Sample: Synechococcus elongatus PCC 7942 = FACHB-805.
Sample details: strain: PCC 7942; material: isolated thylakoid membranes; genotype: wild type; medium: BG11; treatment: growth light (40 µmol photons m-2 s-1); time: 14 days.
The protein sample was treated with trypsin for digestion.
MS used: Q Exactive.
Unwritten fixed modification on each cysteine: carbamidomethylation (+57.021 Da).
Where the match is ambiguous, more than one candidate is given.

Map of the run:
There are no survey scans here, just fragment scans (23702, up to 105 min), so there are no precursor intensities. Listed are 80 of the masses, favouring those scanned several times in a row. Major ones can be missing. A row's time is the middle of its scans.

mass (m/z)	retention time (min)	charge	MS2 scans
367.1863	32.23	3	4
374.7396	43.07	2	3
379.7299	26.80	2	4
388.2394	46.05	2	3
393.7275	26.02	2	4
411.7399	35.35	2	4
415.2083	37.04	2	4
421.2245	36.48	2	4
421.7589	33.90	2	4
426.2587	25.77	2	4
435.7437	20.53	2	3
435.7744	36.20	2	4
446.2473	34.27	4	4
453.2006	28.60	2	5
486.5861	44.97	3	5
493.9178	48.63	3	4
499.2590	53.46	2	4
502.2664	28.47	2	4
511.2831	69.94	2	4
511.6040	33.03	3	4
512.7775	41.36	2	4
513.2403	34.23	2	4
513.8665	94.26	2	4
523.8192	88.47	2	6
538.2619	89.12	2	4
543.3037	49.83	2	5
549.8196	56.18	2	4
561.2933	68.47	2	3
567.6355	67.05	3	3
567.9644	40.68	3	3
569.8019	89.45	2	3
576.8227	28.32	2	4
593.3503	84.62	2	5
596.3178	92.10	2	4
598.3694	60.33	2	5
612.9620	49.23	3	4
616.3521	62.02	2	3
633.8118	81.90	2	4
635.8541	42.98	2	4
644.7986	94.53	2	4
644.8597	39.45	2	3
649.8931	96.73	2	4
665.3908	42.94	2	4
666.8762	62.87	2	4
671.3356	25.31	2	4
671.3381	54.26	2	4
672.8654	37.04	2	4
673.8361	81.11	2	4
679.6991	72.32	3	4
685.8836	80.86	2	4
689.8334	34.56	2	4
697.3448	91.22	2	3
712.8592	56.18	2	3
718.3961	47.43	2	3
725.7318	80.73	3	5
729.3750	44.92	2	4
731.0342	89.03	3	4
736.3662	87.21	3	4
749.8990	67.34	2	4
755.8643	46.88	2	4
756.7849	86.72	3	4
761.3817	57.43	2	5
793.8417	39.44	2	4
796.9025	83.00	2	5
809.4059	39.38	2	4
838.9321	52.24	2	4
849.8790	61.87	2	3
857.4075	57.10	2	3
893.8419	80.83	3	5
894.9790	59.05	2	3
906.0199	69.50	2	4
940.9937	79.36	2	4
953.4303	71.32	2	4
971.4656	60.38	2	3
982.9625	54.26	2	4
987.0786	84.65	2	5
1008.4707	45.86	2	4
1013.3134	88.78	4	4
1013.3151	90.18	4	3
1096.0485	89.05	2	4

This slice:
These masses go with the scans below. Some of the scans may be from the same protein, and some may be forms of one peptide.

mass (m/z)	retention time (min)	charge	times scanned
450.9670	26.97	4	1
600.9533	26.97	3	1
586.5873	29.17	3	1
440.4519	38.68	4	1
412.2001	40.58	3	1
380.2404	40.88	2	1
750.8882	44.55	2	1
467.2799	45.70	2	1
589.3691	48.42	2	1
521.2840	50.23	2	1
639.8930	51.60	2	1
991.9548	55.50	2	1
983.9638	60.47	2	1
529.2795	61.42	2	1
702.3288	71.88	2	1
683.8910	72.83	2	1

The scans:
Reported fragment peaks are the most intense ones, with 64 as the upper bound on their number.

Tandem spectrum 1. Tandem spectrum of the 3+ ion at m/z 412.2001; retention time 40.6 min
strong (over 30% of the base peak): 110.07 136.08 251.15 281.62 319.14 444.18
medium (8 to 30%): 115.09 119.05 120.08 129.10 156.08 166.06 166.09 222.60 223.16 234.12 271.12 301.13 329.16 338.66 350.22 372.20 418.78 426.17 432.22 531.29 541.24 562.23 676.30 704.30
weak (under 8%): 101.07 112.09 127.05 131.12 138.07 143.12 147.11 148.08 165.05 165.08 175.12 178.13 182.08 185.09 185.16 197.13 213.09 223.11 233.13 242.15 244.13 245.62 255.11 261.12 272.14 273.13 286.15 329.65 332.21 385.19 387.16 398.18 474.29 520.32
Labelled peaks: y1 = 182.08 | y2 = 319.14 | y3 = 432.22 | y4 = 531.29 | b3 = 329.16 | b3^2 = 165.08 | b4 = 444.18 | b4^2 = 222.60 | b5 = 541.24 | b5^2 = 271.12 | b6 = 704.30 | y2-H2O = 301.13 | b3-H2O^2 = 156.08 | b4-H2O = 426.17 | a6 = 676.30 | internal-DP-CO = 185.09 | internal-DP = 213.09 | internal-LH-CO = 223.16 | internal-PY-CO = 233.13 | internal-LH = 251.15 | internal-PY = 261.12 | internal-DR = 272.14 | internal-VLH = 350.22 | internal-DRD = 387.16 | imm(H) = 110.07 | imm(R-NH3) = 112.09 | imm(Y) = 136.08
Plausible peptides:
1) GDRDPYVLHY	99%

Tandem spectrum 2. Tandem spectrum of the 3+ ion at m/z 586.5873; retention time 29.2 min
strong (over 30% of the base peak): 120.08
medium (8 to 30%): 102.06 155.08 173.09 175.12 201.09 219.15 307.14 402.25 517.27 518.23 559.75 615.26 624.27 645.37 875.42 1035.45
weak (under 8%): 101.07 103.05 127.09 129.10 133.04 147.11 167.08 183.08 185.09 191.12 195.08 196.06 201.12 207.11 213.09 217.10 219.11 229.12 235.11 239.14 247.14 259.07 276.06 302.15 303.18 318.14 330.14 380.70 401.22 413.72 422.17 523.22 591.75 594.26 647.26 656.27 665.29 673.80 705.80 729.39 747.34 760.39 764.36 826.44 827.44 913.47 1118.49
Labelled peaks: y1 = 175.12 | y2 = 303.18 | y3 = 402.25 | y4 = 517.27 | y5 = 645.37 | y6 = 760.39 | y6^2 = 380.70 | y7 = 875.42 | y8 = 1035.45 | y8^2 = 518.23 | y9^2 = 591.75 | y10^2 = 656.27 | y11^2 = 705.80 | b2 = 201.09 | y9-CH4SO = 1118.49 | y9-CH4SO^2 = 559.75 | y10-CH4SO^2 = 624.27 | y10-H2O^2 = 647.26 | y11-CH4SO^2 = 673.80 | b2-H2O = 183.08 | b3-H2O = 330.14 | a1 = 102.06 | a2 = 173.09 | internal-AF-CO = 191.12 | internal-VE-CO = 201.12 | internal-AF = 219.11 | internal-FV-CO = 219.15 | internal-VE = 229.12 | internal-FV = 247.14 | internal-CD = 276.06 | internal-FVEM[Oxidation] = 523.22 | imm(Q) = 101.07 | imm(F) = 120.08 | imm(C(cam)) = 133.04
Plausible peptides:
1) EAFVEM[Oxidation]CDDKDVQR	99%

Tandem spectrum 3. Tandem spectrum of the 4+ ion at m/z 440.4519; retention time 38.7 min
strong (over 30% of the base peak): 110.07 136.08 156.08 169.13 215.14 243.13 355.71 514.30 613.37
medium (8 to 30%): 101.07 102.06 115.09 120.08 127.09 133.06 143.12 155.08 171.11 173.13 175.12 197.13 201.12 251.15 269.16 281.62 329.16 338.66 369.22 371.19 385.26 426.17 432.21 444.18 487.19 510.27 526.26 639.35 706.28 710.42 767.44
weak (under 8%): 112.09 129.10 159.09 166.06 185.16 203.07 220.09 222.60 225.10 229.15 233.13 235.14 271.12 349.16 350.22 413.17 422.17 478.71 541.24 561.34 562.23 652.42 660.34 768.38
Compared with scan 1, the neutral mass is about 524.20 Da heavier. Shared peaks include scan 1's b3, b4, b4^2, b5 and b5^2. Shifted by that mass: scan 1's y1 to 706.28 (y6 here).
Labelled peaks: y1 = 133.06 | y2 = 220.09 | y6 = 706.28 | y7^2 = 422.17 | y8^2 = 478.71 | b3 = 329.16 | b4 = 444.18 | b4^2 = 222.60 | b5 = 541.24 | b5^2 = 271.12 | y2-NH3 = 203.07 | y7-H2O^2 = 413.17 | b3-H2O^2 = 156.08 | b4-H2O = 426.17 | internal-VLH = 350.22 | internal-HYAD = 487.19 | imm(H) = 110.07 | imm(R-NH3) = 112.09 | imm(Y) = 136.08
Plausible peptides:
1) GDRDPYVLHYADHSN	99%

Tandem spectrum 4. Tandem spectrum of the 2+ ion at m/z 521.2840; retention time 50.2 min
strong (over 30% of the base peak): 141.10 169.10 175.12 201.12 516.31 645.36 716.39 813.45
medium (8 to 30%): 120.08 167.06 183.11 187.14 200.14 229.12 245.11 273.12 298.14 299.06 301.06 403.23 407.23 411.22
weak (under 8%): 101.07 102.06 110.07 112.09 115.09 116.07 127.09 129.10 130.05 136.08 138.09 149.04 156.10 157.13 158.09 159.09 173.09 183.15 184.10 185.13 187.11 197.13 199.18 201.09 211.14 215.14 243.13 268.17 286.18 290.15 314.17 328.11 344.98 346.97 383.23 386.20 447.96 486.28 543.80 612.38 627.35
Labelled peaks: y1 = 175.12 | y2 = 290.15 | y3 = 403.23 | y4 = 516.31 | y5 = 645.36 | y6 = 716.39 | y7 = 813.45 | y7^2 = 407.23 | b2 = 229.12 | y1-NH3 = 158.09 | y2-NH3 = 273.12 | y3-NH3 = 386.20 | y5-H2O = 627.35 | a2 = 201.12 | internal-PA-CO = 141.10 | internal-PA = 169.10 | internal-AE-CO = 173.09 | internal-LP-CO = 183.15 | internal-AE = 201.09 | internal-LP = 211.14 | internal-EI-CO = 215.14 | internal-EI = 243.13 | internal-PAE = 298.14 | internal-AEI = 314.17 | internal-LPAE = 411.22 | imm(E) = 102.06 | imm(R-NH3) = 112.09
Plausible peptides:
1) DLPAEIIDR	99%

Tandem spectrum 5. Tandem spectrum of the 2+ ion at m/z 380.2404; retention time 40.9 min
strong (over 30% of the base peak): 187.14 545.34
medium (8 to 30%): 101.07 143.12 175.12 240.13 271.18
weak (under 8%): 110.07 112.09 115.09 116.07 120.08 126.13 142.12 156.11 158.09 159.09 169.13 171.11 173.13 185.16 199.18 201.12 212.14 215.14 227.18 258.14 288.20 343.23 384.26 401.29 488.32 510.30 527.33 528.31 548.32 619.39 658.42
Labelled peaks: y1 = 175.12 | y2 = 288.20 | y3 = 401.29 | y4 = 488.32 | y5 = 545.34 | y6 = 658.42 | b2 = 215.14 | y1-NH3 = 158.09 | y2-NH3 = 271.18 | y3-NH3 = 384.26 | y5-H2O = 527.33 | y5-NH3 = 528.31 | a2 = 187.14 | internal-LG-CO = 143.12 | internal-LG = 171.11 | internal-SL-CO = 173.13 | internal-LL-CO = 199.18 | internal-SL = 201.12 | internal-LL = 227.18 | internal-LGS-H2O = 240.13 | internal-LGS = 258.14 | imm(R-NH3) = 112.09
Plausible peptides:
1) TLGSLLR	98%

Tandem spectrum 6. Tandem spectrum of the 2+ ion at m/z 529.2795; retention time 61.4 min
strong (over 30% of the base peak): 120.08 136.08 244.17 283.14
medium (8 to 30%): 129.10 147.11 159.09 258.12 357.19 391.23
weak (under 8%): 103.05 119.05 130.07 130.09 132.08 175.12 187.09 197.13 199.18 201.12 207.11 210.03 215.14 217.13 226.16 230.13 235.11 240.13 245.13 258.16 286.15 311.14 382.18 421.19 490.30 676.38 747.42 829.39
Labelled peaks: y1 = 147.11 | y2 = 244.17 | y3 = 391.23 | y4 = 490.30 | y5 = 676.38 | y6 = 747.42 | b2 = 311.14 | b3 = 382.18 | y1-H2O = 129.10 | y1-NH3 = 130.09 | y2-H2O = 226.16 | a2 = 283.14 | internal-YA-CO = 207.11 | internal-FP-CO = 217.13 | internal-AW-CO = 230.13 | internal-YA = 235.11 | internal-FP = 245.13 | internal-AW = 258.12 | internal-WV-CO = 258.16 | internal-WV = 286.15 | internal-AWV = 357.19 | internal-YAW = 421.19 | imm(F) = 120.08 | imm(Y) = 136.08 | imm(W) = 159.09
Plausible peptides:
1) FYAWVFPK	99%

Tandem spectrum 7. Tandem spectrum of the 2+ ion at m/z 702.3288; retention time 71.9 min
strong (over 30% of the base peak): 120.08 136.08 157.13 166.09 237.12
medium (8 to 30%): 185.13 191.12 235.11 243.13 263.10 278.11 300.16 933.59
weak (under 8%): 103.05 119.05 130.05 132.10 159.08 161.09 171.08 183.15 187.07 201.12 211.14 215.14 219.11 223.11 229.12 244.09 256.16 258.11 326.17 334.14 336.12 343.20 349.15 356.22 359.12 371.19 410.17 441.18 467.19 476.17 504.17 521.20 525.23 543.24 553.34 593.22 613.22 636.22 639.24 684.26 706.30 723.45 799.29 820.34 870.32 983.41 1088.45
Labelled peaks: y1 = 166.09 | y2 = 237.12 | b2 = 185.13 | b3 = 300.16 | b4 = 371.19 | b6 = 543.24 | b7 = 706.30 | b8 = 820.34 | b9 = 983.41 | y2-H2O = 219.11 | b6-H2O = 525.23 | a2 = 157.13 | a4 = 343.20 | internal-DA-CO = 159.08 | internal-DA = 187.07 | internal-ID-CO = 201.12 | internal-ID = 229.12 | internal-YA = 235.11 | internal-DAG = 244.09 | internal-AIA = 256.16 | internal-YN = 278.11 | internal-GDY = 336.12 | internal-NYA = 349.15 | internal-DAGD = 359.12 | internal-YNY = 441.18 | imm(F) = 120.08 | imm(Y) = 136.08
Plausible peptides:
1) AIDAGDYNYAIAF	99%

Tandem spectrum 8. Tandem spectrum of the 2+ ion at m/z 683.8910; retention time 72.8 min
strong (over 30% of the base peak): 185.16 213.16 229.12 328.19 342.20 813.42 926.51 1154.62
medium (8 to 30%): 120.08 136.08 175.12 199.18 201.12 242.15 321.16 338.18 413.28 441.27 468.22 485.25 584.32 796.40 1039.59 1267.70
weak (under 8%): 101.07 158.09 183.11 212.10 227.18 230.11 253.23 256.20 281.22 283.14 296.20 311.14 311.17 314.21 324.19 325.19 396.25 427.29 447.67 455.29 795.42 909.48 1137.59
Labelled peaks: y1 = 175.12 | y2 = 338.18 | y3 = 485.25 | y4 = 584.32 | y6 = 813.42 | y7 = 926.51 | y8 = 1039.59 | y9 = 1154.62 | y10 = 1267.70 | b2 = 213.16 | b3 = 328.19 | b4 = 441.27 | y1-NH3 = 158.09 | y2-NH3 = 321.16 | y3-NH3 = 468.22 | y6-H2O = 795.42 | y6-NH3 = 796.40 | y7-NH3 = 909.48 | y9-NH3 = 1137.59 | a2 = 185.16 | a4 = 413.28 | internal-TV-H2O = 183.11 | internal-LL-CO = 199.18 | internal-TV = 201.12 | internal-QT-H2O = 212.10 | internal-LL = 227.18 | internal-LD = 229.12 | internal-QT = 230.11 | internal-LQ = 242.15 | internal-FY-CO = 283.14 | internal-FY = 311.14 | internal-LDL = 342.20 | internal-LDLL = 455.29 | imm(Q) = 101.07 | imm(F) = 120.08 | imm(Y) = 136.08
Plausible peptides:
1) VLDLLQTVFYR	99%

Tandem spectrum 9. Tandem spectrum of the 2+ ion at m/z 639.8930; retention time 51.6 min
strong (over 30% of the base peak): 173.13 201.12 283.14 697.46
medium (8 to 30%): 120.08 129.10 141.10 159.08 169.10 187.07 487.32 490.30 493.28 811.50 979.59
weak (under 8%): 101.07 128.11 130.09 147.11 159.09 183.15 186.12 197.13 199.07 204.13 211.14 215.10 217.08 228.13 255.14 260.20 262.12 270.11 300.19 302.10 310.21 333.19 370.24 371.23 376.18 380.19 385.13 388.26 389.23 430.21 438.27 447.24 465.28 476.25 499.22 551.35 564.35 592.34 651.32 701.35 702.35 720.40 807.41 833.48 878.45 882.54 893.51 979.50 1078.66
Labelled peaks: y1 = 147.11 | y2 = 260.20 | y3 = 388.26 | y4 = 487.32 | y6 = 697.46 | y7 = 811.50 | y8 = 882.54 | y9 = 979.59 | y9^2 = 490.30 | y10 = 1078.66 | b2 = 201.12 | b3 = 300.19 | y1-H2O = 129.10 | y1-NH3 = 130.09 | y3-H2O = 370.24 | y3-NH3 = 371.23 | a2 = 173.13 | internal-PA-CO = 141.10 | internal-PA = 169.10 | internal-PL-CO = 183.15 | internal-VP = 197.13 | internal-PL = 211.14 | internal-VQ = 228.13 | internal-PAN = 283.14 | internal-PLV = 310.21 | internal-PANP = 380.19 | internal-PLVQ = 438.27 | internal-PANPL = 493.28 | internal-PLVQL = 551.35 | internal-PANPLV = 592.34 | imm(Q) = 101.07
Plausible peptides:
1) TVVPANPLVQLK	99%
Likely interfering peptide: DADTAGVGFNWK [z=2] - b2 = 187.07 | b3 = 302.10 | y2 = 333.19 | y3 = 447.24 | y5 = 651.32 | y7 = 807.41 | y8 = 878.45 | y9 = 979.50

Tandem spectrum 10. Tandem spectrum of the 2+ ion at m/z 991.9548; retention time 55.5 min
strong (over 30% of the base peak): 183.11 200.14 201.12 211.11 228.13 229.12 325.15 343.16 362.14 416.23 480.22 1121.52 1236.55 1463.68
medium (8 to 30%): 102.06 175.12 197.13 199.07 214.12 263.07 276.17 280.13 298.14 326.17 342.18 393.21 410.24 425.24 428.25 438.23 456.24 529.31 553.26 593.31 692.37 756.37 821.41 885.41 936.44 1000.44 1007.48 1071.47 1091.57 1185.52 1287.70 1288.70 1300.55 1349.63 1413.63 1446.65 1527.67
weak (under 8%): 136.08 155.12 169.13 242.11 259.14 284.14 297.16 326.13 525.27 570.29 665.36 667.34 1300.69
Labelled peaks: y1 = 175.12 | y2 = 276.17 | y4 = 480.22 | y5 = 593.31 | y6 = 756.37 | y7 = 885.41 | y8 = 1000.44 | y9 = 1071.47 | y10 = 1185.52 | y11 = 1300.55 | y12 = 1413.63 | y13 = 1527.67 | b2 = 229.12 | b3 = 343.16 | b4 = 456.24 | b5 = 570.29 | y2-NH3 = 259.14 | y4-CH4SO = 416.23 | y5-CH4SO = 529.31 | y6-CH4SO = 692.37 | y7-CH4SO = 821.41 | y8-CH4SO = 936.44 | y9-CH4SO = 1007.48 | y10-CH4SO = 1121.52 | y11-CH4SO = 1236.55 | y12-CH4SO = 1349.63 | y13-CH4SO = 1463.68 | b2-H2O = 211.11 | b3-H2O = 325.15 | b3-NH3 = 326.13 | b4-H2O = 438.23 | b5-NH3 = 553.26 | b6-H2O = 665.36 | a1 = 102.06 | a2 = 201.12 | a4 = 428.25 | internal-NI-CO = 200.14 | internal-VN = 214.12 | internal-NI = 228.13 | internal-NIN = 342.18 | imm(Y) = 136.08
Plausible peptides:
1) EVNINLDNADEYIGM[Oxidation]TR	90%

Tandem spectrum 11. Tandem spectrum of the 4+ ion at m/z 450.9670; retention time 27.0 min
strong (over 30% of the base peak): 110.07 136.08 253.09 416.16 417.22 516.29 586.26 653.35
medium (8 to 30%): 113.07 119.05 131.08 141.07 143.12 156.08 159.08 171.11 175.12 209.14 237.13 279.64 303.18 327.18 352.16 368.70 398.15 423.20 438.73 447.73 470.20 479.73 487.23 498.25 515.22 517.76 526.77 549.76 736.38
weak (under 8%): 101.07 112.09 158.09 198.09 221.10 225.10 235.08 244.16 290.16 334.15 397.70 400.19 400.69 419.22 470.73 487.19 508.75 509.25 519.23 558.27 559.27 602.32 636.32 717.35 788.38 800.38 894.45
Labelled peaks: y1 = 175.12 | y2 = 303.18 | y3 = 417.22 | y4 = 516.29 | y5 = 653.35 | y5^2 = 327.18 | y6 = 800.38 | y6^2 = 400.69 | y8^2 = 479.73 | b3 = 416.16 | b4 = 515.22 | b5 = 586.26 | y1-NH3 = 158.09 | y3-NH3 = 400.19 | y5-NH3 = 636.32 | y6-CH4SO = 736.38 | y6-CH4SO^2 = 368.70 | y8-CH4SO = 894.45 | y8-CH4SO^2 = 447.73 | y8-H2O^2 = 470.73 | y10-H2O^2 = 549.76 | b3-H2O = 398.15 | a4 = 487.23 | a5 = 558.27 | internal-GT-CO = 131.08 | internal-GT-H2O = 141.07 | internal-VA-CO = 143.12 | internal-GT = 159.08 | internal-VA = 171.11 | internal-HV-CO = 209.14 | internal-DH-CO = 225.10 | internal-HV = 237.13 | internal-DH = 253.09 | internal-DHV = 352.16 | internal-DHVA = 423.20 | imm(Q) = 101.07 | imm(H) = 110.07 | imm(R-NH3) = 112.09 | imm(Y) = 136.08
Plausible peptides:
1) YDHVAVGTGTM[Oxidation]HVNQR	99%

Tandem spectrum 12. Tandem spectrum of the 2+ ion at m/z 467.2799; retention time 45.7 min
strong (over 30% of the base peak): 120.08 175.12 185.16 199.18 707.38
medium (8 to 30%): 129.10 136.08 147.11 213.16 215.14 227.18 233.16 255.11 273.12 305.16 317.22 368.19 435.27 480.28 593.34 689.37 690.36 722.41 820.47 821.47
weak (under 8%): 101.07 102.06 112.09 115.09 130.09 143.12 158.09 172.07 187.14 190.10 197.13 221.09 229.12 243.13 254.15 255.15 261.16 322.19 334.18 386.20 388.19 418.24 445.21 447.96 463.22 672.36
Labelled peaks: y1 = 175.12 | y2 = 322.19 | y3 = 435.27 | y5 = 593.34 | y6 = 707.38 | y7 = 820.47 | b2 = 227.18 | y1-NH3 = 158.09 | y2-NH3 = 305.16 | y3-NH3 = 418.24 | y6-H2O = 689.37 | y6-NH3 = 690.36 | a2 = 199.18 | internal-NG = 172.07 | internal-TL-CO = 187.14 | internal-TL-H2O = 197.13 | internal-TL = 215.14 | internal-LF-CO = 233.16 | internal-NGT-H2O = 255.11 | internal-LF = 261.16 | internal-NGT = 273.12 | internal-INGT = 386.20 | imm(R-NH3) = 112.09 | imm(F) = 120.08
Plausible peptides:
1) LINGTLFR	99%

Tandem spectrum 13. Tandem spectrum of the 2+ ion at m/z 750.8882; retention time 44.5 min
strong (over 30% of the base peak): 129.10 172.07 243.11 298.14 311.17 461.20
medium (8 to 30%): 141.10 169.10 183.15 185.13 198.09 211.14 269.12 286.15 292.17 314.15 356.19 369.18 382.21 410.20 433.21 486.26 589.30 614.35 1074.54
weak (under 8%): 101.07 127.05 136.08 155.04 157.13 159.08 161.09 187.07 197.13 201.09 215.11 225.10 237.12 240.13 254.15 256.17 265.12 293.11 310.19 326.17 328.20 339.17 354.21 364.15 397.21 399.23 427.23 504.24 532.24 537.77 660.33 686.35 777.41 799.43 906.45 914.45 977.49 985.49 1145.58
Labelled peaks: y2 = 161.09 | y5 = 486.26 | y6 = 614.35 | y7 = 777.41 | y8 = 906.45 | y9 = 977.49 | y10 = 1074.54 | y10^2 = 537.77 | y11 = 1145.58 | b2 = 172.07 | b3 = 243.11 | b4 = 356.19 | b5 = 427.23 | b2-NH3 = 155.04 | b3-H2O = 225.10 | b4-NH3 = 339.17 | b5-NH3 = 410.20 | a3 = 215.11 | a4 = 328.20 | a5 = 399.23 | internal-APA = 240.13 | internal-ALA = 256.17 | internal-PAE = 298.14 | internal-PID = 326.17 | internal-AEY = 364.15 | internal-APAE = 369.18 | internal-PIDA = 397.21 | internal-PAEY = 461.20 | internal-PAEYK = 589.30 | internal-PAEYKP = 686.35 | imm(Y) = 136.08
Plausible peptides:
1) GNALAPAEYKPIDAA	99%

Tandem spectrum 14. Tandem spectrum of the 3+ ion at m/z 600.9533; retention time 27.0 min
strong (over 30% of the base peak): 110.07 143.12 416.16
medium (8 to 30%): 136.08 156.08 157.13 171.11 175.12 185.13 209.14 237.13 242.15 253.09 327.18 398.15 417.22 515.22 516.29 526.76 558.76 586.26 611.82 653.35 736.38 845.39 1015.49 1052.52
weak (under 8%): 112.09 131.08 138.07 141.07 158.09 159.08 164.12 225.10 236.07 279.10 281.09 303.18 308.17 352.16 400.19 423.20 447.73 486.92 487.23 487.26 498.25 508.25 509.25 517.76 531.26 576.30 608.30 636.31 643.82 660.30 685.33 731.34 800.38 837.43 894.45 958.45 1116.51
Same neutral mass as scan 11, in a different charge state and at about the same time. Shared peaks include scan 11's b5, y1, y2, y3, y4, y5, y5^2 and y6.
Labelled peaks: y1 = 175.12 | y2 = 303.18 | y3 = 417.22 | y4 = 516.29 | y5 = 653.35 | y5^2 = 327.18 | y6 = 800.38 | y8 = 958.45 | y10 = 1116.51 | y10^2 = 558.76 | y11^2 = 608.30 | y12^2 = 643.82 | y14^3 = 508.25 | b2 = 279.10 | b3 = 416.16 | b4 = 515.22 | b5 = 586.26 | b6 = 685.33 | y1-NH3 = 158.09 | y3-NH3 = 400.19 | y5-NH3 = 636.31 | y6-CH4SO = 736.38 | y7-CH4SO = 837.43 | y8-CH4SO = 894.45 | y10-CH4SO = 1052.52 | y10-CH4SO^2 = 526.76 | y11-CH4SO^2 = 576.30 | y12-CH4SO^2 = 611.82 | b3-H2O = 398.15 | a4 = 487.23 | internal-GT-CO = 131.08 | internal-GT-H2O = 141.07 | internal-VA-CO = 143.12 | internal-GT = 159.08 | internal-VA = 171.11 | internal-HV-CO = 209.14 | internal-DH-CO = 225.10 | internal-HV = 237.13 | internal-DH = 253.09 | internal-HVA = 308.17 | internal-DHV = 352.16 | internal-DHVA = 423.20 | imm(H) = 110.07 | imm(R-NH3) = 112.09 | imm(Y) = 136.08
Plausible peptides:
1) YDHVAVGTGTM[Oxidation]HVNQR	99%

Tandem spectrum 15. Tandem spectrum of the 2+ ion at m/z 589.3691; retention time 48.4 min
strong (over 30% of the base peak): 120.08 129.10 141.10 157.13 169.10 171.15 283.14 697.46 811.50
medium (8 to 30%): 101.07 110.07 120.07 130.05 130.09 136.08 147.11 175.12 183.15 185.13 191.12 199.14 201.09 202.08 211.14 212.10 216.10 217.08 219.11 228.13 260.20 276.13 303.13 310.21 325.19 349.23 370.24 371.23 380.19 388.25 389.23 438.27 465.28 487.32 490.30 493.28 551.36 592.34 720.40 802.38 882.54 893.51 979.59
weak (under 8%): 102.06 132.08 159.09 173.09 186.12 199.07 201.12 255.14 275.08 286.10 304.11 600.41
Relative to scan 9, the neutral mass is about 101.05 Da lighter. Recurring here: that scan's y2, y3, y4, y6, y7, y8, y9 and y9^2. Moved by the same mass: scan 9's b3 to 199.14 (b2 here).
Labelled peaks: y1 = 147.11 | y2 = 260.20 | y3 = 388.25 | y4 = 487.32 | y5 = 600.41 | y6 = 697.46 | y6^2 = 349.23 | y7 = 811.50 | y8 = 882.54 | y9 = 979.59 | y9^2 = 490.30 | b2 = 199.14 | y1-H2O = 129.10 | y1-NH3 = 130.09 | y3-H2O = 370.24 | y3-NH3 = 371.23 | a2 = 171.15 | internal-PAN = 283.14 | internal-PLV = 310.21 | internal-NPL = 325.19 | internal-PANP = 380.19 | internal-PLVQ = 438.27 | internal-PANPL = 493.28 | internal-PLVQL = 551.36 | internal-PANPLV = 592.34 | imm(Q) = 101.07
Plausible peptides:
1) VVPANPLVQLK	99%

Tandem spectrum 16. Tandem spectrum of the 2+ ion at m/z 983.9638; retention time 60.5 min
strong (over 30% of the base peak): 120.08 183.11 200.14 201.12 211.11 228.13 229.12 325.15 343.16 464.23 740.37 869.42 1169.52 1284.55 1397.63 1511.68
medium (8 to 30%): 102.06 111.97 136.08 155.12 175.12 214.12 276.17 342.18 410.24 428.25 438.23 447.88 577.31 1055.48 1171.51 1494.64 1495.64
Against scan 10, this peptide measures about 15.98 Da lighter. Recurring here: that scan's b2, b3, y1 and y2. Moved by the same mass: scan 10's y5 to 577.31, y6 to 740.37, y7 to 869.42, y9 to 1055.48, y10 to 1169.52.
Labelled peaks: y1 = 175.12 | y2 = 276.17 | y4 = 464.23 | y5 = 577.31 | y6 = 740.37 | y7 = 869.42 | y9 = 1055.48 | y10 = 1169.52 | y11 = 1284.55 | y12 = 1397.63 | y13 = 1511.68 | b2 = 229.12 | b3 = 343.16 | y13-NH3 = 1494.64 | b2-H2O = 211.11 | b3-H2O = 325.15 | b4-H2O = 438.23 | a1 = 102.06 | a2 = 201.12 | internal-NI-CO = 200.14 | internal-VN = 214.12 | internal-NI = 228.13 | internal-NIN = 342.18 | imm(Y) = 136.08 | y13-NH3 M+1 = 1495.64
Plausible peptides:
1) EVNINLDNADEYIGMTR	99%

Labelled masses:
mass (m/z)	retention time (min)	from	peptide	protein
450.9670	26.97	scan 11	YDHVAVGTGTM[Oxidation]HVNQR	Geranylgeranyl reductase (Q31RA2)
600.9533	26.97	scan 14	YDHVAVGTGTM[Oxidation]HVNQR	Geranylgeranyl reductase (Q31RA2)
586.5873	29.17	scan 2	EAFVEM[Oxidation]CDDKDVQR	Geranylgeranyl reductase (Q31RA2)
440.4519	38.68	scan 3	GDRDPYVLHYADHSN	Geranylgeranyl reductase (Q31RA2)
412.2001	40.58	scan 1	GDRDPYVLHY	Geranylgeranyl reductase (Q31RA2)
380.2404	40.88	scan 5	TLGSLLR	Geranylgeranyl reductase (Q31RA2)
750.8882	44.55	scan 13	GNALAPAEYKPIDAA	Geranylgeranyl reductase (Q31RA2)
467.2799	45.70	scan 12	LINGTLFR	Geranylgeranyl reductase (Q31RA2)
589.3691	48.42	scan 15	VVPANPLVQLK	Geranylgeranyl reductase (Q31RA2)
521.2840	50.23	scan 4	DLPAEIIDR	Geranylgeranyl reductase (Q31RA2)
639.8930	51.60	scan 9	TVVPANPLVQLK	Geranylgeranyl reductase (Q31RA2)
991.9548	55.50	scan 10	EVNINLDNADEYIGM[Oxidation]TR	Geranylgeranyl reductase (Q31RA2)
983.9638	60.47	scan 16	EVNINLDNADEYIGMTR	Geranylgeranyl reductase (Q31RA2)
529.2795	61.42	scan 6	FYAWVFPK	Geranylgeranyl reductase (Q31RA2)
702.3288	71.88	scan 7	AIDAGDYNYAIAF	Geranylgeranyl reductase (Q31RA2)
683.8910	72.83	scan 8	VLDLLQTVFYR	Geranylgeranyl reductase (Q31RA2)

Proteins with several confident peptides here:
- Scans 1, 2, 3, 4, 5, 6, 7, 8, 9, 10, 11, 12, 13, 14, 15 and 16: 14 peptides of Geranylgeranyl reductase (Synpcc7942_0385, Q31RA2). These scans cover residues 96-104, 118-134, 153-160, 166-180, 208-220, 250-273, 381-391, 397-410, 420-431 and 436-457 of its 457 residues.